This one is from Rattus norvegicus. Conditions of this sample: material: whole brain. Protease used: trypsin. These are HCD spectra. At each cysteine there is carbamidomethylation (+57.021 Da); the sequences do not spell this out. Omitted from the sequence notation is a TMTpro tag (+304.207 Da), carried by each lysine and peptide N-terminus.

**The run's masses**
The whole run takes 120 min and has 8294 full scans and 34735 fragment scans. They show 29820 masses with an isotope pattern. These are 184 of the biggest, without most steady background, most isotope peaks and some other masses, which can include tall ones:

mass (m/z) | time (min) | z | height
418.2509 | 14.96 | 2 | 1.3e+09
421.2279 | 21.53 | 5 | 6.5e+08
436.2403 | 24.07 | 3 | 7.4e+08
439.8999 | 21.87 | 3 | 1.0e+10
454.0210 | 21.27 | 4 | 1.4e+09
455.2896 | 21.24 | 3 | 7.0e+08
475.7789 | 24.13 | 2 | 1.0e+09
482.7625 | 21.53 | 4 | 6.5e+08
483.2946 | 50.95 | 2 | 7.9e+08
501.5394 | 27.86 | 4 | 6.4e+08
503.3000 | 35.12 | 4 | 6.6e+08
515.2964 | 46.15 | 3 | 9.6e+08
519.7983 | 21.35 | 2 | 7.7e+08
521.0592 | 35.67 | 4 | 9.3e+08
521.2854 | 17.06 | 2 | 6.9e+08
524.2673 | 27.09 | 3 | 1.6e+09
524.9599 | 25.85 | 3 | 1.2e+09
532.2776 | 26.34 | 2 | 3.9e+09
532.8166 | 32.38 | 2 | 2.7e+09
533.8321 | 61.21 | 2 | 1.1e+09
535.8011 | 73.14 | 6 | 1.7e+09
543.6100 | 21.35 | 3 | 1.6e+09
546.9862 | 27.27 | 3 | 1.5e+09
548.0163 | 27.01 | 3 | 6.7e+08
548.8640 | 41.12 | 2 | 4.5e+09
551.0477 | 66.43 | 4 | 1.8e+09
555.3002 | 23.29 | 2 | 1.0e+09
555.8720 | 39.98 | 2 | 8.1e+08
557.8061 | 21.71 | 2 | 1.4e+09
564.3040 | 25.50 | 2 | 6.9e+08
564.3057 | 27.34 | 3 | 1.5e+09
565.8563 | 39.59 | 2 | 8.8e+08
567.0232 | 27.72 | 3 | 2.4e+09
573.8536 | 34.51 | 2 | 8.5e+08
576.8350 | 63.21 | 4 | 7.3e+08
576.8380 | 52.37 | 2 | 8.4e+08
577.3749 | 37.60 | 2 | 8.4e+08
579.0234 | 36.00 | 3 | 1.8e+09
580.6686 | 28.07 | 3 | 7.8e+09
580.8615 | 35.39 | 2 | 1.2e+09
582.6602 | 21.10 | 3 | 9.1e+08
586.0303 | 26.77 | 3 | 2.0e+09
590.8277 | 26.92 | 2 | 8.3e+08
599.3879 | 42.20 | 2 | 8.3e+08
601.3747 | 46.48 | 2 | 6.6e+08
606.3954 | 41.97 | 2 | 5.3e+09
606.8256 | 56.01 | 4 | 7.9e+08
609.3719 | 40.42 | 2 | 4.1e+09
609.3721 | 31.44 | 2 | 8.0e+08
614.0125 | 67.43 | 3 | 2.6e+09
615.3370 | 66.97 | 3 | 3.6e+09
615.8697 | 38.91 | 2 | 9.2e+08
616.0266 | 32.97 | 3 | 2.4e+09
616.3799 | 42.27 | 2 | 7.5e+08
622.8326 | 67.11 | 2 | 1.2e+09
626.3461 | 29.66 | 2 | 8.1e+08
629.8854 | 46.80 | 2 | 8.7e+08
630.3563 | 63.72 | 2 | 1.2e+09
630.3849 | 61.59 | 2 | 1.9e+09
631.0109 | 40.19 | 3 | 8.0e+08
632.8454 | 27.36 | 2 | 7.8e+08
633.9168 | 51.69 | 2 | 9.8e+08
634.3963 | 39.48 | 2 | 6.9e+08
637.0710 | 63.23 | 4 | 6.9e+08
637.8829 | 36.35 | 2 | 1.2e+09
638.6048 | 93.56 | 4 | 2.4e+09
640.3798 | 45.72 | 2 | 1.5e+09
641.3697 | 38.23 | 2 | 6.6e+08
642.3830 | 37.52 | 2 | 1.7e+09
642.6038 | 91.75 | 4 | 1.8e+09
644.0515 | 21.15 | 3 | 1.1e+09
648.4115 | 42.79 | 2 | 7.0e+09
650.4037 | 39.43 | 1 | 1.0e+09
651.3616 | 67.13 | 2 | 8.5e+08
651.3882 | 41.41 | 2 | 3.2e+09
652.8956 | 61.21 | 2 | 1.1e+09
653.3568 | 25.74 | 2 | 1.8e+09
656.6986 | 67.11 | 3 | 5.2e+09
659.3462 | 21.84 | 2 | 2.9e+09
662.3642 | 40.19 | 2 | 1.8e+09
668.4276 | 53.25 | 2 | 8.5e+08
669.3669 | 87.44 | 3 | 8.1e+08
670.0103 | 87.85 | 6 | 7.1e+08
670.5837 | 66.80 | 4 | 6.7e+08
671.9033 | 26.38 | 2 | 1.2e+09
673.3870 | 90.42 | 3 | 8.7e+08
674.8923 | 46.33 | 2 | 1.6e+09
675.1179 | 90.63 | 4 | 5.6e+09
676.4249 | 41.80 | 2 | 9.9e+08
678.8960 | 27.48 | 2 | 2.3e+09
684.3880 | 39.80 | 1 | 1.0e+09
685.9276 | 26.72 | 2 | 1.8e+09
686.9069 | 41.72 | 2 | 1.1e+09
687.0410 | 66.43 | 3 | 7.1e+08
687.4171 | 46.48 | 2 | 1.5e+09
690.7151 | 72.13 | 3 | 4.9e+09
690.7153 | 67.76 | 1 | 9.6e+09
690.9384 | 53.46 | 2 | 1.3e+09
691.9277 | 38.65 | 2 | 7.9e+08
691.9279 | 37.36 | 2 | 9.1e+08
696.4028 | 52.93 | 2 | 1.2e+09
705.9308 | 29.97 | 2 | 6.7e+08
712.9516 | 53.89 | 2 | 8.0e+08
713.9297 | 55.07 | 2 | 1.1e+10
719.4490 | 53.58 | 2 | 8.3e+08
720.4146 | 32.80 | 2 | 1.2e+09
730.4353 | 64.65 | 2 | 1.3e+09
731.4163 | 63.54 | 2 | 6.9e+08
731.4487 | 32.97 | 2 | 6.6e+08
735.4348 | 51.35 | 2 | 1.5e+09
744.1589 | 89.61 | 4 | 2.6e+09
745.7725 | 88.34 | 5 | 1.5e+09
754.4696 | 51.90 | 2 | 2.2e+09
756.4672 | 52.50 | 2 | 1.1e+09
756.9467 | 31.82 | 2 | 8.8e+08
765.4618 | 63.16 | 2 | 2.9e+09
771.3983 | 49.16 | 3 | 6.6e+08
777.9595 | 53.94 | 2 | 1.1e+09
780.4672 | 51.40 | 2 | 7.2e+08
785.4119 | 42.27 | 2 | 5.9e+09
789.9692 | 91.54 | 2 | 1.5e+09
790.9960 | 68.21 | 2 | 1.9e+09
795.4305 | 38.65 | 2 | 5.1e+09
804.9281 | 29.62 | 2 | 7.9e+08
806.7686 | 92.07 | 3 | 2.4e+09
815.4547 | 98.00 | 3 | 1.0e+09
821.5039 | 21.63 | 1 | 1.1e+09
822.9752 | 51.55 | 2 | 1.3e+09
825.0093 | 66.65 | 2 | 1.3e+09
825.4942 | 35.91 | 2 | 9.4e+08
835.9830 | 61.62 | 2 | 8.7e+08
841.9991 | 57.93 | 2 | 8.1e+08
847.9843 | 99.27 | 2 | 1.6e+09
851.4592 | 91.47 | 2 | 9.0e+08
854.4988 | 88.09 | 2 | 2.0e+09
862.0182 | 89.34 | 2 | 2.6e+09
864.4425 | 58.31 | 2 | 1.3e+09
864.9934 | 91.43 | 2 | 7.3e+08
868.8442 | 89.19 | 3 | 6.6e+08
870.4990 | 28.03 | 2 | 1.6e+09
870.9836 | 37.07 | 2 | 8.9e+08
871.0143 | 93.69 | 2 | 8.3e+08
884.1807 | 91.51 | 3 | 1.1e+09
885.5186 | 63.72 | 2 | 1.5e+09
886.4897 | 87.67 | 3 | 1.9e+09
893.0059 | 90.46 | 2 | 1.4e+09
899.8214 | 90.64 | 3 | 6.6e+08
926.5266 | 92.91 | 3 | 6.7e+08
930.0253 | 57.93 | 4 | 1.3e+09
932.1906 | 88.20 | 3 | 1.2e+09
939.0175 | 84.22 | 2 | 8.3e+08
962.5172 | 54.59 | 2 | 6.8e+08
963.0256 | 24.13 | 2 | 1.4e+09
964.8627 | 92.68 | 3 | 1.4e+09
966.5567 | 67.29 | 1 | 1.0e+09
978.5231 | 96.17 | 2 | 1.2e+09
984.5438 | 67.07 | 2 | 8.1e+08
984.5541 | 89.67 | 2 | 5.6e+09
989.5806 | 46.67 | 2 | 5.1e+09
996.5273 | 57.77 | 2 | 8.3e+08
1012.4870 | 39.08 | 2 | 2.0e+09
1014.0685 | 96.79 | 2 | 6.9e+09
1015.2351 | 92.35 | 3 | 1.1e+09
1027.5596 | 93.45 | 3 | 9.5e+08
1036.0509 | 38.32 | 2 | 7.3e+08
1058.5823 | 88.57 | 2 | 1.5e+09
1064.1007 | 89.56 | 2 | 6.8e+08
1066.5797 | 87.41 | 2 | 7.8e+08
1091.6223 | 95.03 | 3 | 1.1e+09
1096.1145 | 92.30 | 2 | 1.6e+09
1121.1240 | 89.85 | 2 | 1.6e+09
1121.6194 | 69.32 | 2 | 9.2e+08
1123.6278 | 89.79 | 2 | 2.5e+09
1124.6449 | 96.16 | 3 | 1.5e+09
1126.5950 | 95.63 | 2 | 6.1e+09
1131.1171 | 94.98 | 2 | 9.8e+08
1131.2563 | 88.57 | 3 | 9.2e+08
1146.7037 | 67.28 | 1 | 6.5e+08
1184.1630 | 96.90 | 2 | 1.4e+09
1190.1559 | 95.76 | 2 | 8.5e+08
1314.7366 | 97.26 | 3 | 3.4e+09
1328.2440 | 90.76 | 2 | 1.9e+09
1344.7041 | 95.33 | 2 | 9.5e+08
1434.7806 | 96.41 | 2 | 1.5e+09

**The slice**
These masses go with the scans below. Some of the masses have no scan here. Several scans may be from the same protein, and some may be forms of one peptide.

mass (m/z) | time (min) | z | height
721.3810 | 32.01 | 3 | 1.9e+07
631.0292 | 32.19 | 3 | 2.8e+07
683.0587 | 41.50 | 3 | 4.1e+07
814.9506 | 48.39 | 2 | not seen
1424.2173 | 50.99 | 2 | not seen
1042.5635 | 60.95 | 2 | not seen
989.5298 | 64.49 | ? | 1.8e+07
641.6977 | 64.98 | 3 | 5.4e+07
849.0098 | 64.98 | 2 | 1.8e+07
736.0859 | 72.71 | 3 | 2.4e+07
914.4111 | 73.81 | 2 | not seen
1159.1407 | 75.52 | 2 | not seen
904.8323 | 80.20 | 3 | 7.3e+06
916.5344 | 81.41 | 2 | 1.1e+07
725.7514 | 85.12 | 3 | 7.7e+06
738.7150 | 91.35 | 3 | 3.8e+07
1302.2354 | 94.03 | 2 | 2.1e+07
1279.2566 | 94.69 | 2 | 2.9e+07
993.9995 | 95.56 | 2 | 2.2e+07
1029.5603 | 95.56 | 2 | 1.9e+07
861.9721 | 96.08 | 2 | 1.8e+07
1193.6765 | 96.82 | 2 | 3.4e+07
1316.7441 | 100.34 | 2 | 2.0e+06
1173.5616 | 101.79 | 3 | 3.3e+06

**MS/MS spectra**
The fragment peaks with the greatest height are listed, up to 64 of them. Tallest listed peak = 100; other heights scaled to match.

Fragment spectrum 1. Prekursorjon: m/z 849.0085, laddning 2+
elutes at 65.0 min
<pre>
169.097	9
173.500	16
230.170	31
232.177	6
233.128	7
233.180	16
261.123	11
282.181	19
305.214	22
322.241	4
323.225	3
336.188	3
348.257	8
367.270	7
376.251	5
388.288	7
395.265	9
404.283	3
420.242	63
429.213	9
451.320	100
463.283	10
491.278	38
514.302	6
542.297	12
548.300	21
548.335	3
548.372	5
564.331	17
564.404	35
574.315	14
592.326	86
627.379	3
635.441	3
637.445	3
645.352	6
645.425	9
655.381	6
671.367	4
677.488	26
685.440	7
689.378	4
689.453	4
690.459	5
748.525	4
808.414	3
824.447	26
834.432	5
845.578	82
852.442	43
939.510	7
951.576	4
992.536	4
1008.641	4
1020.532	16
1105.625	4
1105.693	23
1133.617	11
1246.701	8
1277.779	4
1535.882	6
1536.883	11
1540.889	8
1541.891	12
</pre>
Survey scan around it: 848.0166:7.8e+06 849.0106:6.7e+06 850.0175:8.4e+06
Ions assigned: 451.32 -> y1 | 592.33 -> b3 | 845.58 -> y5 | 420.24 -> b1 | 852.44 -> b5 | 491.28 -> b2 | 564.40 -> y2 | 677.49 -> y3 | 824.45 -> a5 | 1105.69 -> y7 | 305.21 -> intact tag | 282.18 -> PAL internal | 564.33 -> a3 | 1020.53 -> b7 | 574.32 -> b3-H2O | 542.30 -> PYPAL internal | 261.12 -> PY internal | 1133.62 -> b8 | 463.28 -> a2 | 429.21 -> PYPA internal | 169.10 -> PA internal | 395.27 -> PALI internal | 1246.70 -> b9 | 233.13 -> PY-CO internal | 655.38 -> PYPALI internal | 834.43 -> b5-H2O | 1008.64 -> y6 | 992.54 -> a7 | 671.37 -> b4-H2O | 1277.78 -> y9 | 1105.63 -> a8 | 748.53 -> y4 | 689.38 -> b4
Proposed sequence: DATPYPALIK
ID confidence: 0.99
Close rivals: none found
From: Insulin-degrading enzyme (Ide, P35559)

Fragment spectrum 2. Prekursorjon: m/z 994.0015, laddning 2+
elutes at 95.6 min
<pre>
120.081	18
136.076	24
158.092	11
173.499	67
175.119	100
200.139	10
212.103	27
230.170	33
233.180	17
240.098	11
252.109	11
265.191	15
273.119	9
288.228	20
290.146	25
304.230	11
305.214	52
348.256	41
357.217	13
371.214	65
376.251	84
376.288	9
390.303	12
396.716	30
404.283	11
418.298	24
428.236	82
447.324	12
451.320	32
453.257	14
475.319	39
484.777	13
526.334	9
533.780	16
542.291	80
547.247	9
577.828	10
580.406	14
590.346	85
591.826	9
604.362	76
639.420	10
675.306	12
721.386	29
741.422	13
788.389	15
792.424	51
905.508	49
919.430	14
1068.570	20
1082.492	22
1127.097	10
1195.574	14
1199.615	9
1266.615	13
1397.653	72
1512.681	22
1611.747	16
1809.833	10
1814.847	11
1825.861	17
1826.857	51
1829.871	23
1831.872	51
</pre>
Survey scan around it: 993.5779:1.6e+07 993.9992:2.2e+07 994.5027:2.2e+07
Ions assigned: 175.12 -> y1 | 590.35 -> b3 | 376.25 -> b1 | 1397.65 -> y11 | 305.21 -> intact tag | 792.42 -> b5 | 905.51 -> b6 | 348.26 -> a1 | 475.32 -> b2 | 721.39 -> b4 | 290.15 -> y2 | 136.08 -> Imm-Y | 1512.68 -> y12 | 1082.49 -> y8 | 1068.57 -> b7 | 1611.75 -> y13 | 788.39 -> y6 | 1195.57 -> y9 | 919.43 -> y7 | 1266.62 -> y10 | 675.31 -> y5 | 447.32 -> a2 | 158.09 -> y1-NH3 | 273.12 -> y2-NH3 | 1199.62 -> b8 | 547.25 -> y4
Proposed sequence: AVDMALYMLQQEDR
ID confidence: 0.99
Close rivals: none found
From: Lysophosphatidic acid phosphatase type 6 (Acp6, F6Q1U6)

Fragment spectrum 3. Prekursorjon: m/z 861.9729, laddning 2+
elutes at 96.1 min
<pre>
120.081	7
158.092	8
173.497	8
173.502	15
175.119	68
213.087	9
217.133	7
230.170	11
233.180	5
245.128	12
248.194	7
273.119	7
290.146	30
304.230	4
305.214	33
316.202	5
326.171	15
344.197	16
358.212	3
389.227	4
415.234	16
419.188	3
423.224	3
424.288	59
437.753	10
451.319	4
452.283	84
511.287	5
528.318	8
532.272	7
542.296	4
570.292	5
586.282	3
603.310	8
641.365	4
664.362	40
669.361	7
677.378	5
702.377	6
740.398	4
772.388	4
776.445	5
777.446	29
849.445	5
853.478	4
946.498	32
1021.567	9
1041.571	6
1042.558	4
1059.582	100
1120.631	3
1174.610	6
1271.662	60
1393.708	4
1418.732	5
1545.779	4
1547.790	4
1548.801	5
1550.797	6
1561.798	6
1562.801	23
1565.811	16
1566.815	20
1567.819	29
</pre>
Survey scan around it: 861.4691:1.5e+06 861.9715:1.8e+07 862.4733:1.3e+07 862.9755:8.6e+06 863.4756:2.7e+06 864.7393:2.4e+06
Ions assigned: 1059.58 -> y9 | 452.28 -> b1 | 175.12 -> y1 | 1271.66 -> y11 | 424.29 -> a1 | 664.36 -> b3 | 305.21 -> intact tag | 946.50 -> y8 | 290.15 -> y2 | 777.45 -> b4 | 415.23 -> PFVA internal | 344.20 -> PFV internal | 326.17 -> PDL internal | 245.13 -> PF internal | 213.09 -> PD internal | 1021.57 -> b6 | 528.32 -> PFVAL internal | 158.09 -> y1-NH3 | 603.31 -> y5 | 120.08 -> Imm-F | 669.36 -> PDLPFV internal | 217.13 -> PF-CO internal | 273.12 -> y2-NH3 | 532.27 -> y4 | 1041.57 -> y9-H2O | 1174.61 -> y10 | 702.38 -> y6 | 849.45 -> y7 | 570.29 -> PDLPF internal | 1042.56 -> y9-NH3 | 586.28 -> y5-NH3 | 419.19 -> y3 | 423.22 -> PDLP internal | 1120.63 -> b7 | 358.21 -> LPF internal
Proposed sequence: FPDLPFVALEDR
ID confidence: 0.99
Close rivals: none found
From: 5',3'-nucleotidase, mitochondrial (Nt5m, D4A5J2)

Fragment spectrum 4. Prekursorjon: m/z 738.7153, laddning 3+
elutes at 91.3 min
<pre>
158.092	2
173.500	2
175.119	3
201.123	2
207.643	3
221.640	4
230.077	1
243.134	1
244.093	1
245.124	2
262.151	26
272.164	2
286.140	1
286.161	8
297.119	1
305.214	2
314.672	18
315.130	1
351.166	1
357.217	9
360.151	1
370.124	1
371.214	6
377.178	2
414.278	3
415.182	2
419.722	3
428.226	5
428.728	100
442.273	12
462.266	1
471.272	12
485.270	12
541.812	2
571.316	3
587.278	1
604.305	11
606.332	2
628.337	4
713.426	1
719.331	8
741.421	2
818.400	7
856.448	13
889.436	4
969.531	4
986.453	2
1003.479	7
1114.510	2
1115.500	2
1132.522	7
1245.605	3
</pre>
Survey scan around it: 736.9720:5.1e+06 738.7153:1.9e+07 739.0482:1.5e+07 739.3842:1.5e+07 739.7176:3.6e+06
Ions assigned: 428.73 -> b5 2+ | 262.15 -> y2 | 314.67 -> b3 2+ | 856.45 -> b5 | 442.27 -> b1 | 485.27 -> b6 2+ | 604.31 -> y5 | 286.16 -> b2 2+ | 719.33 -> y6 | 818.40 -> y7 | 1003.48 -> y9 | 1132.52 -> y10 | 371.21 -> b4 2+ | 889.44 -> y8 | 969.53 -> b6 | 628.34 -> b3 | 221.64 -> b1 2+ | 419.72 -> b5-H2O 2+ | 175.12 -> y1 | 571.32 -> b2 | 1245.61 -> y11 | 414.28 -> a1 | 541.81 -> b7 2+ | 158.09 -> y1-NH3 | 741.42 -> b4 | 606.33 -> b8 2+ | 986.45 -> y9-NH3 | 1115.50 -> y10-NH3 | 245.12 -> y2-NH3 | 377.18 -> y3 | 1114.51 -> y10-H2O | 415.18 -> EGLD internal | 305.21 -> intact tag | 230.08 -> DN internal | 351.17 -> y6-H2O 2+ | 286.14 -> GLD internal | 315.13 -> ENA internal | 713.43 -> a4 | 243.13 -> IE internal | 360.15 -> y3-NH3 | 587.28 -> y5-NH3 | 297.12 -> ENA-H2O internal | 244.09 -> EN internal
Proposed sequence: HEGLDIIENAVDNLDSR
ID confidence: 0.99
Close rivals: none found
From: SLIT-ROBO Rho GTPase activating protein 3 (Srgap3, A0A8I6GHT9)

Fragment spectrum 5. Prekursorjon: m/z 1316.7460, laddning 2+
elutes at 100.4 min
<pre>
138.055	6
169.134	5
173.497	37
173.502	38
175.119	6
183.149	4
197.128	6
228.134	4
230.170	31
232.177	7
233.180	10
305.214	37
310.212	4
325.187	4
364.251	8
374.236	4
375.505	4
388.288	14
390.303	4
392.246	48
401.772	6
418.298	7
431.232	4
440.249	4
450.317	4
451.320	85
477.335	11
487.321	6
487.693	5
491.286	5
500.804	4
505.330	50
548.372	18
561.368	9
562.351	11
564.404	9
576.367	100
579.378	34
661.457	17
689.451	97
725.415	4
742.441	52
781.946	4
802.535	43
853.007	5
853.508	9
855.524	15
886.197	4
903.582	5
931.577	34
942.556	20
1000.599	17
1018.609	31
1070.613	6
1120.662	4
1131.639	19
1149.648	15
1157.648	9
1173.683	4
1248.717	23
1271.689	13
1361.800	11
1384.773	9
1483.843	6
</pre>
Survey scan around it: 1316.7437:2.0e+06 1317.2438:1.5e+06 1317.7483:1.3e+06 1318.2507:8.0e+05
Ions assigned: 576.37 -> b3 | 689.45 -> b4 | 451.32 -> y1 | 742.44 -> y3 | 505.33 -> b2 | 392.25 -> b1 | 802.54 -> b5 | 305.21 -> intact tag | 931.58 -> b6 | 579.38 -> y2 | 1018.61 -> b7 | 1248.72 -> b9 | 942.56 -> y5 | 1131.64 -> b8-H2O | 548.37 -> a3 | 1000.60 -> b7-H2O | 661.46 -> a4 | 855.52 -> y4 | 1149.65 -> b8 | 1271.69 -> y8 | 1361.80 -> b10 | 477.34 -> a2 | 562.35 -> y2-NH3 | 1384.77 -> y9 | 1157.65 -> y7 | 561.37 -> y2-H2O | 364.25 -> a1 | 1483.84 -> y10 | 487.32 -> b2-H2O | 1070.61 -> y6 | 903.58 -> a6 | 431.23 -> SMVL internal | 228.13 -> LN internal | 725.42 -> y3-NH3
Proposed sequence: SLAILESMVLNSQSLYQK
ID confidence: 0.99
Close rivals: none found
From: Engulfment and cell motility 2 (Elmo2, A0A8I6G6K9)

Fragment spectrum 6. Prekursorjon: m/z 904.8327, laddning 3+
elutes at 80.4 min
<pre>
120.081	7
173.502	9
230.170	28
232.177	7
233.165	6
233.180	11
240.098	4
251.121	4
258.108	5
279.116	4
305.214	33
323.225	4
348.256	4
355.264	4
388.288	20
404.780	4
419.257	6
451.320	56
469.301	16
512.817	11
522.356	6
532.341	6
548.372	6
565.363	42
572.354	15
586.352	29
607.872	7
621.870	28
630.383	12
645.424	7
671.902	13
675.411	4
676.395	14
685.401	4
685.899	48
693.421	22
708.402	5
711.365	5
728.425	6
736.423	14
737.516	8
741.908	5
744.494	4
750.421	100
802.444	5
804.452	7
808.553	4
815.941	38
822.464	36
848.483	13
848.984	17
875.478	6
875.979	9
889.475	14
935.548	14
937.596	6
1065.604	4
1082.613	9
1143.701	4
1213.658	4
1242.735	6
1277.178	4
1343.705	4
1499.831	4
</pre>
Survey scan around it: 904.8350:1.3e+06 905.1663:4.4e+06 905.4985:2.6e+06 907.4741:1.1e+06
Ions assigned: 750.42 -> b8 2+ | 451.32 -> y1 | 685.90 -> b7 2+ | 565.36 -> y2 | 815.94 -> b9 2+ | 822.46 -> y4 | 305.21 -> intact tag | 586.35 -> b5 2+ | 621.87 -> b6 2+ | 693.42 -> y3 | 469.30 -> b3 2+ | 935.55 -> y5 | 889.48 -> b10 2+ | 676.40 -> y3-NH3 | 512.82 -> b4 2+ | 1082.61 -> y6 | 737.52 -> b1 | 804.45 -> y4-H2O | 120.08 -> Imm-F | 937.60 -> b3 | 1242.74 -> b6 | 258.11 -> QE internal | 741.91 -> b8-NH3 2+ | 1499.83 -> b8 | 240.10 -> QE-H2O internal | 404.78 -> b2 2+ | 1213.66 -> y7 | 279.12 -> MF internal | 251.12 -> MF-CO internal | 808.55 -> b2 | 675.41 -> y3-H2O
Proposed sequence: KAESFAQEMFIEQNK
ID confidence: 0.99
Close rivals: none found
From: Shootin-1 (Shtn1, A0MZ67)

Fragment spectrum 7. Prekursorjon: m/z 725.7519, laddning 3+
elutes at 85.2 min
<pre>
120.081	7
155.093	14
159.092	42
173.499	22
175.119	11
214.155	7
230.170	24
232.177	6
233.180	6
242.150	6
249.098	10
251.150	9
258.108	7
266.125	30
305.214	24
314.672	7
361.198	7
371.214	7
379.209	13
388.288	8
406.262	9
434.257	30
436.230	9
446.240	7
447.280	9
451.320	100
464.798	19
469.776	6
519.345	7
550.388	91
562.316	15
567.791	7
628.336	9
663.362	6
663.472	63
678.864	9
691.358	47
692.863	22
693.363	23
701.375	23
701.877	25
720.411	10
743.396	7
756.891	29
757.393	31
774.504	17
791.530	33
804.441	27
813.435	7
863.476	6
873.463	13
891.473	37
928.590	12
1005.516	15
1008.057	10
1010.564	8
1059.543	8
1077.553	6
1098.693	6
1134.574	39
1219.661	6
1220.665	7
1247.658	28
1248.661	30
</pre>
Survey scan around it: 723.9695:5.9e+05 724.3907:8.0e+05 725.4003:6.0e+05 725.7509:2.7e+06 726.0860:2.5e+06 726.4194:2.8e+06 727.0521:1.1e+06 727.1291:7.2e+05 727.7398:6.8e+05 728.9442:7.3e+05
Ions assigned: 451.32 -> y1 | 550.39 -> y2 | 663.47 -> y3 | 691.36 -> b3 | 159.09 -> Imm-W | 1134.57 -> b7 | 891.47 -> b5 | 791.53 -> y4 | 757.39 -> b10 2+ M+1 | 1248.66 -> b8 M+1 | 266.13 -> HQ internal | 434.26 -> b1 | 756.89 -> b10 2+ | 1247.66 -> b8 | 804.44 -> b4 | 305.21 -> intact tag | 693.36 -> b9 2+ M+1 | 692.86 -> b9 2+ | 464.80 -> y5 2+ | 774.50 -> y4-NH3 | 562.32 -> b2 | 379.21 -> LHQ internal | 873.46 -> b5-H2O | 928.59 -> y5 | 251.15 -> LH internal | 406.26 -> a1 | 436.23 -> GLHQ internal | 1059.54 -> b6-H2O | 813.44 -> b11 2+ | 258.11 -> QE internal | 214.16 -> QI-CO internal | 1220.67 -> a8 M+1 | 1077.55 -> b6 | 663.36 -> a3 | 863.48 -> a5 | 1219.66 -> a8 | 1098.69 -> y7 | 242.15 -> QI internal
Proposed sequence: EQELSWGLHQIVK
ID confidence: 0.99
Close rivals: none found
From: N-terminal kinase-like protein (Scyl1, Q5M9F8)

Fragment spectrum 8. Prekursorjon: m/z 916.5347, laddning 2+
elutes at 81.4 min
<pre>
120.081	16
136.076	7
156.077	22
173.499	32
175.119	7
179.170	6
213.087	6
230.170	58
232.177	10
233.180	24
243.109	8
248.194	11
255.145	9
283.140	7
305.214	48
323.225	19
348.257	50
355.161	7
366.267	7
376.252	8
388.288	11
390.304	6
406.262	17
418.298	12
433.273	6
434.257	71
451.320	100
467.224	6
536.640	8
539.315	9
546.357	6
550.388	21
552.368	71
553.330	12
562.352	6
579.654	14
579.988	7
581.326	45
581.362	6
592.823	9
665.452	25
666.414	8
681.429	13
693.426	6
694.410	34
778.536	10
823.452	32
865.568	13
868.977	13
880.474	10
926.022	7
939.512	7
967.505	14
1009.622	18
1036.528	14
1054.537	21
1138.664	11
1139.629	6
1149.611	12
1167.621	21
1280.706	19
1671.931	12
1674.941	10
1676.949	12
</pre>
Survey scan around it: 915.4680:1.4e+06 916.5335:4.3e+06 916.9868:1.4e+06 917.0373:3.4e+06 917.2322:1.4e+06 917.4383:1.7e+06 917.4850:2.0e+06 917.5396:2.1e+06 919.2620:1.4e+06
Ions assigned: 451.32 -> y1 | 552.37 -> y2 | 434.26 -> b1 | 305.21 -> intact tag | 581.33 -> b2 | 694.41 -> b3 | 823.45 -> b4 | 665.45 -> y3 | 1167.62 -> b8 | 1054.54 -> b7 | 1280.71 -> b9 | 1009.62 -> y7 | 406.26 -> a1 | 120.08 -> Imm-F | 1036.53 -> b7-H2O | 967.51 -> b6 | 865.57 -> y5 | 553.33 -> a2 | 1149.61 -> b8-H2O | 1138.66 -> y8 | 880.47 -> b5 | 778.54 -> y4 | 666.41 -> a3 | 939.51 -> a6 | 1139.63 -> a8
Proposed sequence: EFLEGSSLITK
ID confidence: 0.99
Close rivals: none found
From: a variant or close relative of SLIT-ROBO Rho GTPase activating protein 3 (Srgap3, A0A8I6GHT9)

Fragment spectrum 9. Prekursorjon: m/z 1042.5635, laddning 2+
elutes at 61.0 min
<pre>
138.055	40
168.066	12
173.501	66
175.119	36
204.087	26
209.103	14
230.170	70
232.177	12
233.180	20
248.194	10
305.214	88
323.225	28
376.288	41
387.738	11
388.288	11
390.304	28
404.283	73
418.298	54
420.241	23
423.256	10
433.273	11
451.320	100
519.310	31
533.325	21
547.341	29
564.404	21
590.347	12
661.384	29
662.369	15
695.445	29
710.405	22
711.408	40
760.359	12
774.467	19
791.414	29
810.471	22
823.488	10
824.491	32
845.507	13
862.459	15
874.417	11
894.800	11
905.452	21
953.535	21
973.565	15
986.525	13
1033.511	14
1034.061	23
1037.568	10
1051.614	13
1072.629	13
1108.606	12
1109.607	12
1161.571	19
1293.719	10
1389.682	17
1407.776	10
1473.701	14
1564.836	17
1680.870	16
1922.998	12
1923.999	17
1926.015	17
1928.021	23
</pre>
Ions assigned: 451.32 -> y1 | 305.21 -> intact tag | 404.28 -> b1 | 376.29 -> a1 | 791.41 -> b4 | 695.45 -> y3 | 810.47 -> y4 | 905.45 -> b5 | 564.40 -> y2 | 533.33 -> b2 | 1161.57 -> b8 | 1389.68 -> b10 | 662.37 -> b3 | 1033.51 -> b6 | 1051.61 -> y7 | 1293.72 -> y9
Proposed sequence: VEEENQGAIDMIK
ID confidence: 0.99
Close rivals: none found
From: Sperm antigen with calponin homology and coiled-coil domains 1 (Specc1, A0A0G2K5D7)

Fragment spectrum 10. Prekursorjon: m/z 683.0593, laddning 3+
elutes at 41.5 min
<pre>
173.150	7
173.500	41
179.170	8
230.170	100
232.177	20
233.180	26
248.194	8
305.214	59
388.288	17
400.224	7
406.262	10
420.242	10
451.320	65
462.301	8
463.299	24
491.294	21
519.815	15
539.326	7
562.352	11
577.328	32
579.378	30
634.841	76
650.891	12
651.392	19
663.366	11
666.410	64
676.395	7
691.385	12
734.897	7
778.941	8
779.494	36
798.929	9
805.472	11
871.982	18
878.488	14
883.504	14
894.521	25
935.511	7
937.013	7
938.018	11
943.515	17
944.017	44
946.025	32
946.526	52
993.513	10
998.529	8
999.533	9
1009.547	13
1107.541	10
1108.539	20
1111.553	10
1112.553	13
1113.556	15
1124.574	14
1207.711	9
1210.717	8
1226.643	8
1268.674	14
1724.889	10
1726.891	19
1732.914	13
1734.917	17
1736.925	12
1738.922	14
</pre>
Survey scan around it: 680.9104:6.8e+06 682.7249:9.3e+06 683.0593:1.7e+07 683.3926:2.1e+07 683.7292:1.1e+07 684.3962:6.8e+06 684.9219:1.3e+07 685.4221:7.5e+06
Ions assigned: 634.84 -> b5 2+ | 451.32 -> y1 | 666.41 -> y3 | 305.21 -> intact tag | 779.49 -> y4 | 577.33 -> b4 2+ | 579.38 -> y2 | 894.52 -> y5 | 463.30 -> a1 | 491.29 -> b1 | 519.82 -> b3 2+ | 1268.67 -> b5 | 1124.57 -> y7 | 1009.55 -> y6 | 691.39 -> b6 2+ | 562.35 -> y2-NH3 | 663.37 -> KDD internal | 1107.54 -> y7-NH3 | 798.93 -> b8 2+ | 462.30 -> b2 2+ | 778.94 -> y8 2+ | 734.90 -> b7 2+
Proposed sequence: WKDDDISQK
ID confidence: 0.99
Close rivals: none found
From: Holocytochrome c-type synthase (Hccs, D3ZL85)

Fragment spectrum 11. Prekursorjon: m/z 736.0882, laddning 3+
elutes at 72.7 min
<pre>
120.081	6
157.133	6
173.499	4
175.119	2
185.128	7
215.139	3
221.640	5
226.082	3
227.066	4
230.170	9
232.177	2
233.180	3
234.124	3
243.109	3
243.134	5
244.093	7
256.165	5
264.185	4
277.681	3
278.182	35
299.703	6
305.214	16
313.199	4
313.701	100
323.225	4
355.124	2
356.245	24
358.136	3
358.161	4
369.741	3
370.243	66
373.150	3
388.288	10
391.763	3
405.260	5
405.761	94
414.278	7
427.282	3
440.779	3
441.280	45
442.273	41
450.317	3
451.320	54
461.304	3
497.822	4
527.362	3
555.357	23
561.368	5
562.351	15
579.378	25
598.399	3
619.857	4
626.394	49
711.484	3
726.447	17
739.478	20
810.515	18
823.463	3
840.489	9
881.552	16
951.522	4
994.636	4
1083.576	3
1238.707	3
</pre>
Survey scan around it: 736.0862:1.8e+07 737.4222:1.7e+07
Ions assigned: 313.70 -> b3 2+ | 405.76 -> b5 2+ | 370.24 -> b4 2+ | 451.32 -> y1 | 626.39 -> b3 | 441.28 -> b6 2+ | 442.27 -> b1 | 278.18 -> b2 2+ | 579.38 -> y2 | 555.36 -> b2 | 739.48 -> b4 | 810.52 -> b5 | 726.45 -> y3 | 305.21 -> intact tag | 881.55 -> b6 | 840.49 -> y4 | 185.13 -> LA internal | 414.28 -> a1 | 244.09 -> DQ internal | 157.13 -> LA-CO internal | 120.08 -> Imm-F | 243.13 -> LE internal | 221.64 -> b1 2+ | 256.17 -> AIA internal | 561.37 -> y2-H2O | 951.52 -> y5-NH3 | 358.16 -> LED internal | 994.64 -> b7 | 497.82 -> b7 2+ | 619.86 -> b9 2+ | 823.46 -> y4-NH3 | 243.11 -> QN internal | 527.36 -> a2 | 1238.71 -> b9 | 1083.58 -> y6 | 598.40 -> a3 | 358.14 -> DQN internal | 711.48 -> a4 | 215.14 -> LE-CO internal
Proposed sequence: HLAIAALEDQNFQK
ID confidence: 0.99
Close rivals: none found
From: Leucine rich repeat and Ig domain containing 3 (Lingo3, A0ABK0LAU1)

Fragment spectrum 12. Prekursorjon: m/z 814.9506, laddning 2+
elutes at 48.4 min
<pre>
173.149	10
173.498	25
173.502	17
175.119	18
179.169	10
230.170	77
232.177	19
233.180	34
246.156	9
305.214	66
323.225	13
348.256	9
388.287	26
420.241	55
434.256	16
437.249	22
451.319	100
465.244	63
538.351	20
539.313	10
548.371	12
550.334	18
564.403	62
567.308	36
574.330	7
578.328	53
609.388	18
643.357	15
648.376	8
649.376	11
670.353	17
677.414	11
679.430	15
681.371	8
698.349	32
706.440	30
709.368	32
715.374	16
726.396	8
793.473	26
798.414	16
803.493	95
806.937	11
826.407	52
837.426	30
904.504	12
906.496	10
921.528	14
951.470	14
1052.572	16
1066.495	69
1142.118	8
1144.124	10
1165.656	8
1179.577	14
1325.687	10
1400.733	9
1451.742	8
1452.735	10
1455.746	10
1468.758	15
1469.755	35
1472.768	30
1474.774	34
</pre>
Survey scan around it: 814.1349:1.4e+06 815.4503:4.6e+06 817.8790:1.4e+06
Ions assigned: 451.32 -> y1 | 803.49 -> y5 | 305.21 -> intact tag | 420.24 -> b1 | 826.41 -> b4 | 567.31 -> b2 | 698.35 -> b3 | 706.44 -> y4 | 538.35 -> y2 | 609.39 -> y3 | 670.35 -> a3 | 798.41 -> a4 | 539.31 -> a2
Proposed sequence: DFMQPPASK
ID confidence: 0.99
Close rivals: none found
From: Protein MON2 homolog (Mon2, D3ZCG3)

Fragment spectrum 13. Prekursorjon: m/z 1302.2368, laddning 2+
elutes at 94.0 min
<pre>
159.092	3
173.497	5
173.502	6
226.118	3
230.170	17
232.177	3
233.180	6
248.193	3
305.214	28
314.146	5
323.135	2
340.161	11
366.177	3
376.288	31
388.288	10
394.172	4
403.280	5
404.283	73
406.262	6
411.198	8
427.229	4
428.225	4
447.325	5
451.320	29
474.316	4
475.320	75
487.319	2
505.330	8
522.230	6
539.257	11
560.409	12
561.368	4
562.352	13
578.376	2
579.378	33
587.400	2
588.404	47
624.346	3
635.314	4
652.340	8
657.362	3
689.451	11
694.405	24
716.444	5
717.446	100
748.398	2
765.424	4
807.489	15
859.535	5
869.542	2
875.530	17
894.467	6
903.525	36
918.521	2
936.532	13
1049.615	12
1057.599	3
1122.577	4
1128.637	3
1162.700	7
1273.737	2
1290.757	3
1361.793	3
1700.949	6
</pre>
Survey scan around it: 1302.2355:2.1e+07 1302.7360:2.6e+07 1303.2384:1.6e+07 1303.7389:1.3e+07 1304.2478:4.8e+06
Ions assigned: 717.45 -> b4 | 475.32 -> b2 | 404.28 -> b1 | 588.40 -> b3 | 903.53 -> b5 | 579.38 -> y2 | 376.29 -> a1 | 451.32 -> y1 | 305.21 -> intact tag | 694.41 -> y3 | 875.53 -> a5 | 807.49 -> y4 | 936.53 -> y5 | 562.35 -> y2-NH3 | 560.41 -> a3 | 1049.62 -> y6 | 539.26 -> PGANAQ internal | 689.45 -> a4 | 340.16 -> PGAN internal | 411.20 -> PGANA internal | 1162.70 -> y7 | 1700.95 -> y13 | 447.33 -> a2 | 314.15 -> NAQ internal | 561.37 -> y2-H2O | 765.42 -> y11-NH3 2+ | 427.23 -> NAQL internal | 1128.64 -> b8 | 226.12 -> PGA internal | 1290.76 -> y8 | 1361.79 -> y9 | 159.09 -> Imm-W | 1057.60 -> b7 | 918.52 -> y5-H2O | 1273.74 -> y8-NH3
Proposed sequence: VAIEWPGANAQLLEIDQK
ID confidence: 0.99
Close rivals: none found
From: Engulfment and cell motility 2 (Elmo2, A0A8I6G6K9)

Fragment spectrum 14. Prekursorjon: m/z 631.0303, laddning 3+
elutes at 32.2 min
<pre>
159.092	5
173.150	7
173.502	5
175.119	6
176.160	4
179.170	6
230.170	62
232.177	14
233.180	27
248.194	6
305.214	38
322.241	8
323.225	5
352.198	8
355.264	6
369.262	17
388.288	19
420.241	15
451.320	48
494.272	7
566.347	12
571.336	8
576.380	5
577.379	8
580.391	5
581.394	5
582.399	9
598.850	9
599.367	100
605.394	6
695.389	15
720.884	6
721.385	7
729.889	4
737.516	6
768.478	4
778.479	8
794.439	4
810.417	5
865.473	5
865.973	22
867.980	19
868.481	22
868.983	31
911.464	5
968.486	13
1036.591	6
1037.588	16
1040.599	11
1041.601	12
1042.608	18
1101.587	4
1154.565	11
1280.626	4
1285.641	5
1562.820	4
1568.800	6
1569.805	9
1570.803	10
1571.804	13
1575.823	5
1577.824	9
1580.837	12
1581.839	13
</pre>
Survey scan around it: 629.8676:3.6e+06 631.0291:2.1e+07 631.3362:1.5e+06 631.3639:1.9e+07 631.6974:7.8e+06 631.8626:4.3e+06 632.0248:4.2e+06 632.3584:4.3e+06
Ions assigned: 451.32 -> y1 | 305.21 -> intact tag | 369.26 -> b1 2+ | 695.39 -> y3 | 968.49 -> y6 | 566.35 -> y2 | 1154.57 -> y7 | 598.85 -> b5 2+ | 721.39 -> b7 2+ M+1 | 720.88 -> b7 2+ | 737.52 -> b1 | 911.46 -> y5 | 810.42 -> y4 | 159.09 -> Imm-W
Proposed sequence: KWGTDEDK
ID confidence: 0.99
Close rivals: none found
From: Annexin A3 (Anxa3, P14669)

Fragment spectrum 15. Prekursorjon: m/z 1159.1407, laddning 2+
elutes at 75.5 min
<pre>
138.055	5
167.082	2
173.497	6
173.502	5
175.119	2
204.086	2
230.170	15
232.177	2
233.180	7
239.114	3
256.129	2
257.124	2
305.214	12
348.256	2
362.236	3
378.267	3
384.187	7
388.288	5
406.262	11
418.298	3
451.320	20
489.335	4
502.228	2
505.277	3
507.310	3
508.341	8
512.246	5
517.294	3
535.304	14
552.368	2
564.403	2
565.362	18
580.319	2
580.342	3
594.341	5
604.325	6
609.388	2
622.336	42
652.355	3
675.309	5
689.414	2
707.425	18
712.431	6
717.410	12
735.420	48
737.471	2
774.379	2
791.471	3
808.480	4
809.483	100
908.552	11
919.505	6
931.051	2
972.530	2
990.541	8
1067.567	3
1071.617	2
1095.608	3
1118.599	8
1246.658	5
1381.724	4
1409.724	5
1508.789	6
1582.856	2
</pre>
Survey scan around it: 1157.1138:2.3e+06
Ions assigned: 809.48 -> y5 | 735.42 -> b4 | 622.34 -> b3 | 451.32 -> y1 | 707.43 -> a4 | 565.36 -> y3 | 535.30 -> b2 | 305.21 -> intact tag | 717.41 -> b4-H2O | 406.26 -> b1 | 908.55 -> y6 | 990.54 -> b7 | 508.34 -> y2 | 1118.60 -> b8 | 384.19 -> PSAQ internal | 1508.79 -> b11 | 712.43 -> y4 | 919.51 -> b6 | 604.33 -> b3-H2O | 675.31 -> PSAQQY internal | 1246.66 -> b9 | 1409.72 -> b10 | 512.25 -> PSAQQ internal | 594.34 -> a3 | 1381.72 -> a10 | 507.31 -> a2 | 517.29 -> b2-H2O | 378.27 -> a1 | 1582.86 -> y12 | 257.12 -> QQ internal | 256.13 -> PSA internal | 972.53 -> b7-H2O | 1071.62 -> y7
Proposed sequence: TESLPSAQQYVPFGGK
ID confidence: 0.99
Close rivals: none found
From: TIAM Rac1 associated GEF 1 (Tiam1, A0ABK0LCY7)

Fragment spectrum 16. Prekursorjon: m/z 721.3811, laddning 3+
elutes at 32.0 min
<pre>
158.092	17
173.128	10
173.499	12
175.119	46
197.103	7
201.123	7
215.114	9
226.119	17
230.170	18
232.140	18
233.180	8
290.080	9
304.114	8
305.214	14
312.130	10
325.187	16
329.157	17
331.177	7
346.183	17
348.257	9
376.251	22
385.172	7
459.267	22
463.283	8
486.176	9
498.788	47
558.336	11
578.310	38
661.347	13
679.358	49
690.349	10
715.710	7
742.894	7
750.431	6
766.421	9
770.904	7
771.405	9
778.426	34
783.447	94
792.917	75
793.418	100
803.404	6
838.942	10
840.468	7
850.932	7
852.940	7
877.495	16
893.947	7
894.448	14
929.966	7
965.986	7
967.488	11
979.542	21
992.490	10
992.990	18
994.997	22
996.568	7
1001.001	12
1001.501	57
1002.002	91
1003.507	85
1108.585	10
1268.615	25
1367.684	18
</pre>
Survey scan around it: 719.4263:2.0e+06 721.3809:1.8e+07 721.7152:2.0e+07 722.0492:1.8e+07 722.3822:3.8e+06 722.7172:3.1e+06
Ions assigned: 793.42 -> y14 2+ M+1 | 783.45 -> y7 | 792.92 -> y14 2+ | 679.36 -> b4 | 498.79 -> y9 2+ | 175.12 -> y1 | 578.31 -> b3 | 778.43 -> b5 | 1268.62 -> y11-NH3 | 376.25 -> b1 | 459.27 -> y4 | 979.54 -> y9-NH3 | 232.14 -> y2 | 1367.68 -> y12-NH3 | 226.12 -> PQ internal | 329.16 -> y3-NH3 | 346.18 -> y3 | 158.09 -> y1-NH3 | 325.19 -> PQV internal | 877.50 -> b6 | 894.45 -> y16 2+ M+1 | 305.21 -> intact tag | 661.35 -> b4-H2O | 558.34 -> y5 | 690.35 -> b10 2+ | 1108.59 -> y10-NH3 | 173.13 -> TV-CO internal | 766.42 -> y7-NH3 | 348.26 -> a1 | 215.11 -> y2-NH3 | 290.08 -> CE internal | 304.11 -> SDT internal | 463.28 -> b2 | 715.71 -> precursor-NH3 3+ | 893.95 -> y16 2+ | 996.57 -> y9 | 201.12 -> TV internal | 750.43 -> a5
Proposed sequence: ASDTVVCEGRPQVLNGR
ID confidence: 0.99
Close rivals: none found
From: Membrane-associated phosphatidylinositol transfer protein 1 (Pitpnm1, Q5U2N3)

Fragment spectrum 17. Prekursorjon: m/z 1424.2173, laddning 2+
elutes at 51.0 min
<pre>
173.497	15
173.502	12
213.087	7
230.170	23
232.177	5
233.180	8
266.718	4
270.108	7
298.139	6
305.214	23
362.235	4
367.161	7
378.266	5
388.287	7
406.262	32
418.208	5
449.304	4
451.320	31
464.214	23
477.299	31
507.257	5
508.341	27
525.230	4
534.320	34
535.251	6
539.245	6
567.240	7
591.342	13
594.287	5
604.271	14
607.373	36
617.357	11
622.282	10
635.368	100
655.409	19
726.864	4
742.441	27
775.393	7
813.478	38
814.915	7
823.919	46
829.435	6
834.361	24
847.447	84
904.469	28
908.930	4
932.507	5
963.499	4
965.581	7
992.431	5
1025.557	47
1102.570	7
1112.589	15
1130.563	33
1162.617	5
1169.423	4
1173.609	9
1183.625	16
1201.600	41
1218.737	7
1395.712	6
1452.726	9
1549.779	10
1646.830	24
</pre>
Ions assigned: 635.37 -> b4 | 847.45 -> b6 | 1025.56 -> y7 | 823.92 -> y14 2+ | 1201.60 -> b10 | 813.48 -> y5 | 607.37 -> a4 | 534.32 -> b3 | 1130.56 -> b9 | 406.26 -> b1 | 451.32 -> y1 | 477.30 -> b2 | 904.47 -> b7 | 742.44 -> y4 | 508.34 -> y2 | 1646.83 -> y14 | 305.21 -> intact tag | 464.21 -> PPGPD internal | 655.41 -> y3 | 1183.63 -> y9 | 1112.59 -> y8 | 617.36 -> b4-H2O | 1549.78 -> b14 | 1173.61 -> a10 | 1452.73 -> b13 | 367.16 -> PDGP internal | 270.11 -> PDG internal | 814.92 -> y14-H2O 2+ | 775.39 -> y13 2+ | 1102.57 -> a9 | 567.24 -> PDGPEA internal | 213.09 -> PD internal | 829.44 -> b6-H2O | 1395.71 -> b12 | 535.25 -> PPGPDA internal | 298.14 -> PEA internal | 378.27 -> a1 | 449.30 -> a2 | 726.86 -> y12 2+ | 525.23 -> PGPDAS internal
Proposed sequence: TAGTPDGPEAPPGPDASPDASFGK
ID confidence: 0.99
Close rivals: none found
From: Membrane-associated phosphatidylinositol transfer protein 1 (Pitpnm1, Q5U2N3)

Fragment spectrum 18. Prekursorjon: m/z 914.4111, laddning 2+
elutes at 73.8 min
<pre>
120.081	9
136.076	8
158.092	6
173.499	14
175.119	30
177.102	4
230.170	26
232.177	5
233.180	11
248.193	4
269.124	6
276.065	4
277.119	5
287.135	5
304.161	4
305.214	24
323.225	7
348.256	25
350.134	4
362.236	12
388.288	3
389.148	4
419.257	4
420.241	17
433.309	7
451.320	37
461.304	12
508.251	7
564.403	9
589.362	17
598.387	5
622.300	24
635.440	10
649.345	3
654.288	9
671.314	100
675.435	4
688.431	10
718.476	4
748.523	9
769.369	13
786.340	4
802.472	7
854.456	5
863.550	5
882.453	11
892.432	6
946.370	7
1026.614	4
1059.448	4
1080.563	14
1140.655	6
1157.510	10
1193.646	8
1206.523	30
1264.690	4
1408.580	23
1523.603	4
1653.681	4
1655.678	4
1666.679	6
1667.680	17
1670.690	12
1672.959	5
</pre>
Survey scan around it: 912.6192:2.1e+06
Ions assigned: 671.31 -> y5 | 175.12 -> y1 | 1206.52 -> y9 | 305.21 -> intact tag | 622.30 -> b3 | 1408.58 -> y11 | 420.24 -> b1 | 769.37 -> b4 | 882.45 -> b5 | 1157.51 -> b7 | 120.08 -> Imm-F | 654.29 -> y5-NH3 | 136.08 -> Imm-Y | 508.25 -> y4 | 946.37 -> y7 | 158.09 -> y1-NH3 | 854.46 -> a5 | 287.14 -> y2-NH3 | 277.12 -> FE internal | 350.13 -> SDF internal | 786.34 -> y6 | 276.07 -> CD internal | 1059.45 -> y8 | 304.16 -> y2 | 389.15 -> LCD internal
Proposed sequence: DSDFLCDYGFER
ID confidence: 0.99
Close rivals: none found
From: Sortilin-related VPS10 domain containing receptor 2 (Sorcs2, D3ZW09)

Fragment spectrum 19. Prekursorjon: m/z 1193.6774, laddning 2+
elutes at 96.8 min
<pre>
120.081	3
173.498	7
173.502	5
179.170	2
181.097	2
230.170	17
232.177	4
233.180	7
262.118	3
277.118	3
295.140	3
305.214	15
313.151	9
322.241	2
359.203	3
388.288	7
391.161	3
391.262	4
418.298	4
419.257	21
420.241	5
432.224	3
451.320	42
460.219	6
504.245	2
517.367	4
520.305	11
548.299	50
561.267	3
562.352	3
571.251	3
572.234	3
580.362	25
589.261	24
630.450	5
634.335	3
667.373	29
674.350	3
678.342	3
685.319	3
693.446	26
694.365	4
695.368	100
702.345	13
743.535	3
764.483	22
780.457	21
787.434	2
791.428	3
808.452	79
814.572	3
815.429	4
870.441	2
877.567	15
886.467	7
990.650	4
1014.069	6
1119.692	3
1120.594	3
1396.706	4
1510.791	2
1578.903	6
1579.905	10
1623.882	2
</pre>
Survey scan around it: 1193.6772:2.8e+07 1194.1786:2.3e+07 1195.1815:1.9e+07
Ions assigned: 695.37 -> b3 | 808.45 -> b4 | 548.30 -> b2 | 451.32 -> y1 | 667.37 -> a3 | 693.45 -> y3 | 580.36 -> y2 | 589.26 -> PTNFE internal | 764.48 -> y4 | 780.46 -> a4 | 419.26 -> b1 | 305.21 -> intact tag | 877.57 -> y5 | 702.35 -> PTNFEI internal | 520.31 -> a2 | 1579.91 -> y11 M+1 | 313.15 -> PTN internal | 1578.90 -> y11 | 460.22 -> PTNF internal | 391.26 -> a1 | 990.65 -> y6 | 1396.71 -> b9 | 562.35 -> y2-H2O | 277.12 -> EF internal | 262.12 -> NF internal | 391.16 -> NFE internal | 295.14 -> PTN-H2O internal | 1119.69 -> y7 | 1120.59 -> b7 | 791.43 -> b4-NH3 | 120.08 -> Imm-F | 678.34 -> b3-NH3 | 504.25 -> NFEI internal
Proposed sequence: NEFIPTNFEILALEK
ID confidence: 0.99
Close rivals: none found
From: Insulin-degrading enzyme (Ide, P35559)

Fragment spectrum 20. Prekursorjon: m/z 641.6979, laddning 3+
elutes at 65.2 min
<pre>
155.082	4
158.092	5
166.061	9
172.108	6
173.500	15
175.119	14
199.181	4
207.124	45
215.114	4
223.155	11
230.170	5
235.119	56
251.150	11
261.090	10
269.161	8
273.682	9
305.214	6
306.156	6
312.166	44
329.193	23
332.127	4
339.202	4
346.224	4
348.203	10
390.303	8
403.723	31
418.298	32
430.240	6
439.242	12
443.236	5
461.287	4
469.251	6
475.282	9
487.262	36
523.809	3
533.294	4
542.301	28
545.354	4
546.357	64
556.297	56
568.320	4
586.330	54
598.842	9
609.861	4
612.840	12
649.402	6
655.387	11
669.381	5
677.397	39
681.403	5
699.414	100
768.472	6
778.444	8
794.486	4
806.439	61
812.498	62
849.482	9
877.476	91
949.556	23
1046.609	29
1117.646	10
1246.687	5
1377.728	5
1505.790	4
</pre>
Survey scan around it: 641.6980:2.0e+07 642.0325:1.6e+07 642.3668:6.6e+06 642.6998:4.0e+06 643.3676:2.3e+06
Ions assigned: 699.41 -> y7 | 877.48 -> b5 | 546.36 -> b2 | 812.50 -> y8 | 806.44 -> b4 | 235.12 -> PH internal | 556.30 -> b7 2+ | 586.33 -> y6 | 207.12 -> PH-CO internal | 312.17 -> y3-NH3 | 677.40 -> b3 | 487.26 -> y5 | 418.30 -> b1 | 1046.61 -> y10 | 329.19 -> y3 | 949.56 -> y9 | 175.12 -> y1 | 612.84 -> b8 2+ | 223.16 -> HI-CO internal | 251.15 -> HI internal | 1117.65 -> y11 | 261.09 -> ME internal | 348.20 -> PHI internal | 849.48 -> a5 | 475.28 -> y9 2+ | 390.30 -> a1 | 778.44 -> a4 | 430.24 -> y4 | 649.40 -> a3 | 469.25 -> y5-H2O | 305.21 -> intact tag | 306.16 -> APH internal | 158.09 -> y1-NH3 | 1246.69 -> y12 | 681.40 -> y7-H2O | 1377.73 -> y13 | 669.38 -> b9 2+ | 461.29 -> PHII internal | 568.32 -> y6-H2O | 794.49 -> y8-H2O | 215.11 -> y2-NH3 | 1505.79 -> y14 | 155.08 -> PG internal | 332.13 -> MEA internal | 523.81 -> y10 2+
Proposed sequence: LQMEAPHIIVGTPGR
ID confidence: 0.99
Close rivals: none found
From: RNA helicase (Eif4a1, F7F7A6)

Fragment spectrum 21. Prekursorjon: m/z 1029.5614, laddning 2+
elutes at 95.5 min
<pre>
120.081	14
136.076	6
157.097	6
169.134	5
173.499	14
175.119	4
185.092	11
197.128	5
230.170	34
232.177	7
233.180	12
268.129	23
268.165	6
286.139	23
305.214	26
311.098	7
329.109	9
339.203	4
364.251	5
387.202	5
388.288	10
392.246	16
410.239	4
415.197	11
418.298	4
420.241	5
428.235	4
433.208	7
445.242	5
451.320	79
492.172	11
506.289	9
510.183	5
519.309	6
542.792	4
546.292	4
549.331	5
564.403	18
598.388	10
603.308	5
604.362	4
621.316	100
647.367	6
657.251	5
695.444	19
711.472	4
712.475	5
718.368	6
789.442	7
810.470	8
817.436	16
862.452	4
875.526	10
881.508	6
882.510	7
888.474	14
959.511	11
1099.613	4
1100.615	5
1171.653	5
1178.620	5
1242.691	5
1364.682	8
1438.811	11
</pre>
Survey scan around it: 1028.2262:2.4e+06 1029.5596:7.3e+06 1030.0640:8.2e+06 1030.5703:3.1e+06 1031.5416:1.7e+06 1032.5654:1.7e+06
Ions assigned: 621.32 -> b3 | 451.32 -> y1 | 305.21 -> intact tag | 695.44 -> y3 | 564.40 -> y2 | 392.25 -> b1 | 817.44 -> b5 | 120.08 -> Imm-F | 888.47 -> b6 | 959.51 -> b7 | 506.29 -> b2 | 810.47 -> y4 | 789.44 -> a5 | 882.51 -> y5 M+1 | 881.51 -> y5 | 268.17 -> PVA internal | 718.37 -> b4 | 603.31 -> b3-H2O | 1100.62 -> y7 M+1 | 197.13 -> PV internal | 169.13 -> PV-CO internal | 364.25 -> a1 | 1099.61 -> y7 | 339.20 -> PVAA internal | 410.24 -> PVAAA internal
Proposed sequence: SNDPVAAAFADMLK
ID confidence: 0.99
Close rivals: none found
From: Tropomodulin 3 (Tmod3, F7F0R0)

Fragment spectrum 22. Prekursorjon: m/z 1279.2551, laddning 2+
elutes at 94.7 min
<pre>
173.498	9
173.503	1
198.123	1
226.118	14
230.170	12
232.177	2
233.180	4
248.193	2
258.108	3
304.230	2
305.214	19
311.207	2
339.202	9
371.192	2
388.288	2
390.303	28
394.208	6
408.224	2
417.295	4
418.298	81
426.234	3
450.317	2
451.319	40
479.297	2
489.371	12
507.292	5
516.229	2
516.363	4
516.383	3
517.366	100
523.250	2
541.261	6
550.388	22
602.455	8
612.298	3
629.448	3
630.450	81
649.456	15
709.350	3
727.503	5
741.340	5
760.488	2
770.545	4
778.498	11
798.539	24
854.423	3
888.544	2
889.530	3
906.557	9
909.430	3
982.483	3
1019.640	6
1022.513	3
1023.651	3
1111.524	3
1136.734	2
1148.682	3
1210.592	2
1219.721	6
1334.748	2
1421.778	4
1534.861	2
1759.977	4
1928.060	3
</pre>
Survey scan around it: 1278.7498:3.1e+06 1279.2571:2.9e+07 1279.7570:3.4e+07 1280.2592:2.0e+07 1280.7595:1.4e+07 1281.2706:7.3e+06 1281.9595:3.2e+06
Ions assigned: 517.37 -> b2 | 630.45 -> b3 | 418.30 -> b1 | 451.32 -> y1 | 390.30 -> a1 | 798.54 -> b5 | 550.39 -> y2 | 305.21 -> intact tag | 649.46 -> y3 | 226.12 -> PQ internal | 489.37 -> a2 | 778.50 -> y4 | 339.20 -> PQI internal | 906.56 -> y5 | 602.46 -> a3 | 1019.64 -> y6 | 541.26 -> PQISD internal | 1219.72 -> y8 | 394.21 -> PAPQ internal | 507.29 -> PAPQI internal | 727.50 -> b4 | 770.55 -> a5 | 1421.78 -> y10 | 1759.98 -> y13 | 889.53 -> y5-NH3 | 1148.68 -> y7 | 1023.65 -> b7 | 1928.06 -> y15 | 426.23 -> PQIS internal | 612.30 -> PQISDA internal | 258.11 -> QE internal | 760.49 -> y4-H2O | 1534.86 -> y11 | 371.19 -> ELQ internal | 1136.73 -> b8 | 1334.75 -> y9 | 888.54 -> y5-H2O | 198.12 -> PQ-CO internal
Proposed sequence: LVLPAPQISDAELQEVVK
ID confidence: 0.99
Close rivals: none found
From: Cell division cycle 5-like protein (Cdc5l, O08837)

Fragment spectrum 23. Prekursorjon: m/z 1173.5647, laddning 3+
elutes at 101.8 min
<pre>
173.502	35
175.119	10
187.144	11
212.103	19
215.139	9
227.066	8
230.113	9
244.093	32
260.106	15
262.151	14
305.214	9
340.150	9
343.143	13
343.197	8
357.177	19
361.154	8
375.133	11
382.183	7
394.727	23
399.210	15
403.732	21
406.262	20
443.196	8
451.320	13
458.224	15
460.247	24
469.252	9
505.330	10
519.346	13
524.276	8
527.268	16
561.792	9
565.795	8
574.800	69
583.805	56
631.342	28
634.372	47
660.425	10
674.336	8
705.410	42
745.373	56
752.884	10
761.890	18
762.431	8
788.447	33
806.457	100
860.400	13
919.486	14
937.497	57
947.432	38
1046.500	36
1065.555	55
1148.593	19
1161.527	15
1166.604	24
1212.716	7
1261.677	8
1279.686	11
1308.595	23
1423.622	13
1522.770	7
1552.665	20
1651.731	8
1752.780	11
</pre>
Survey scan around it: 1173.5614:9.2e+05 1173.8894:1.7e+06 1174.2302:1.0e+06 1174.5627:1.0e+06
Ions assigned: 806.46 -> b5 | 937.50 -> b6 | 745.37 -> y6 | 1065.56 -> b7 | 634.37 -> b3 | 705.41 -> b4 | 947.43 -> y8 | 1046.50 -> y9 | 788.45 -> b5-H2O | 244.09 -> QD internal | 1166.60 -> b8 | 1308.60 -> y11 | 1552.67 -> y13 | 406.26 -> b1 | 357.18 -> LQD internal | 1148.59 -> b8-H2O | 212.10 -> QT-H2O internal | 527.27 -> y4 | 458.22 -> TLQD internal | 260.11 -> MQ internal | 399.21 -> y3 | 1161.53 -> y10 | 919.49 -> b6-H2O | 262.15 -> y2 | 1423.62 -> y12 | 343.14 -> TMQ-H2O internal | 519.35 -> b2 | 860.40 -> y7 | 1279.69 -> b9 | 375.13 -> QDM internal | 187.14 -> TL-CO internal | 1752.78 -> y15 | 175.12 -> y1 | 305.21 -> intact tag | 215.14 -> TL internal | 230.11 -> QT internal | 674.34 -> y5 | 1261.68 -> b9-H2O | 1651.73 -> y14 | 361.15 -> TMQ internal | 343.20 -> QTL internal | 382.18 -> y3-NH3 | 1522.77 -> b11
Proposed sequence: TLDATMQTLQDMLTVEDFDVSDAFQHSR
ID confidence: 0.99
Close rivals: none found
From: SLIT-ROBO Rho GTPase activating protein 3 (Srgap3, A0A8I6GHT9)

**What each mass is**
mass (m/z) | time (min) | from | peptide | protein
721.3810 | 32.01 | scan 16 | ASDTVVCEGRPQVLNGR | Pitpnm1
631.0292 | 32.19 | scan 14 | KWGTDEDK | Anxa3
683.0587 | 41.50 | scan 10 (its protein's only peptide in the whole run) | WKDDDISQK | Hccs (rests on one peptide)
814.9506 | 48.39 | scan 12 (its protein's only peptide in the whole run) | DFMQPPASK | Mon2 (rests on one peptide)
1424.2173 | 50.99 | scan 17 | TAGTPDGPEAPPGPDASPDASFGK | Pitpnm1
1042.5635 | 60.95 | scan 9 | VEEENQGAIDMIK | Specc1
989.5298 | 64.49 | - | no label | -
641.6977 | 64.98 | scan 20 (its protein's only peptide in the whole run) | LQMEAPHIIVGTPGR | Eif4a1 (rests on one peptide)
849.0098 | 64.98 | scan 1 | DATPYPALIK | Ide
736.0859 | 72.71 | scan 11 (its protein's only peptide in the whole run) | HLAIAALEDQNFQK | Lingo3 (rests on one peptide)
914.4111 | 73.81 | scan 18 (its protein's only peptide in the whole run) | DSDFLCDYGFER | Sorcs2 (rests on one peptide)
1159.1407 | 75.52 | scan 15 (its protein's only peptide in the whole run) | TESLPSAQQYVPFGGK | Tiam1 (rests on one peptide)
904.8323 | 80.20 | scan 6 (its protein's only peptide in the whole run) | KAESFAQEMFIEQNK | Shtn1 (rests on one peptide)
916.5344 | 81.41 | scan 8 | EFLEGSSLITK | a variant or close relative of Srgap3
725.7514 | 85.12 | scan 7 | EQELSWGLHQIVK | Scyl1
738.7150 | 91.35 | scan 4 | HEGLDIIENAVDNLDSR | Srgap3
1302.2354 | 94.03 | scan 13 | VAIEWPGANAQLLEIDQK | Elmo2
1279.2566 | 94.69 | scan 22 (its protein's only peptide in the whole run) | LVLPAPQISDAELQEVVK | Cdc5l (rests on one peptide)
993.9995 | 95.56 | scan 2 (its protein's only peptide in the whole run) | AVDMALYMLQQEDR | Acp6 (rests on one peptide)
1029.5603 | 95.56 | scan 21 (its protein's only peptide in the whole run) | SNDPVAAAFADMLK | Tmod3 (rests on one peptide)
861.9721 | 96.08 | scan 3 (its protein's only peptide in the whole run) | FPDLPFVALEDR | Nt5m (rests on one peptide)
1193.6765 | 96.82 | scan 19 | NEFIPTNFEILALEK | Ide
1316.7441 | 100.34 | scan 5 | SLAILESMVLNSQSLYQK | Elmo2
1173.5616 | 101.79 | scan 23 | TLDATMQTLQDMLTVEDFDVSDAFQHSR | Srgap3

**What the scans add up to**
- Scans 1 and 19: 2 peptides of Insulin-degrading enzyme (Ide, P35559). These scans cover residues 528-552 of its 1019 residues.
- Scans 4, 8 and 23: 3 peptides of SLIT-ROBO Rho GTPase activating protein 3 (Srgap3, A0A8I6GHT9) or of its close relatives.
- Scans 5 and 13: 2 peptides of Engulfment and cell motility 2 (Elmo2, A0A8I6G6K9). These scans cover residues 24-41 and 207-224 of its 734 residues.
- Scans 16 and 17: 2 peptides of Membrane-associated phosphatidylinositol transfer protein 1 (Pitpnm1, Q5U2N3). These scans cover residues 284-307 and 920-936 of its 1242 residues.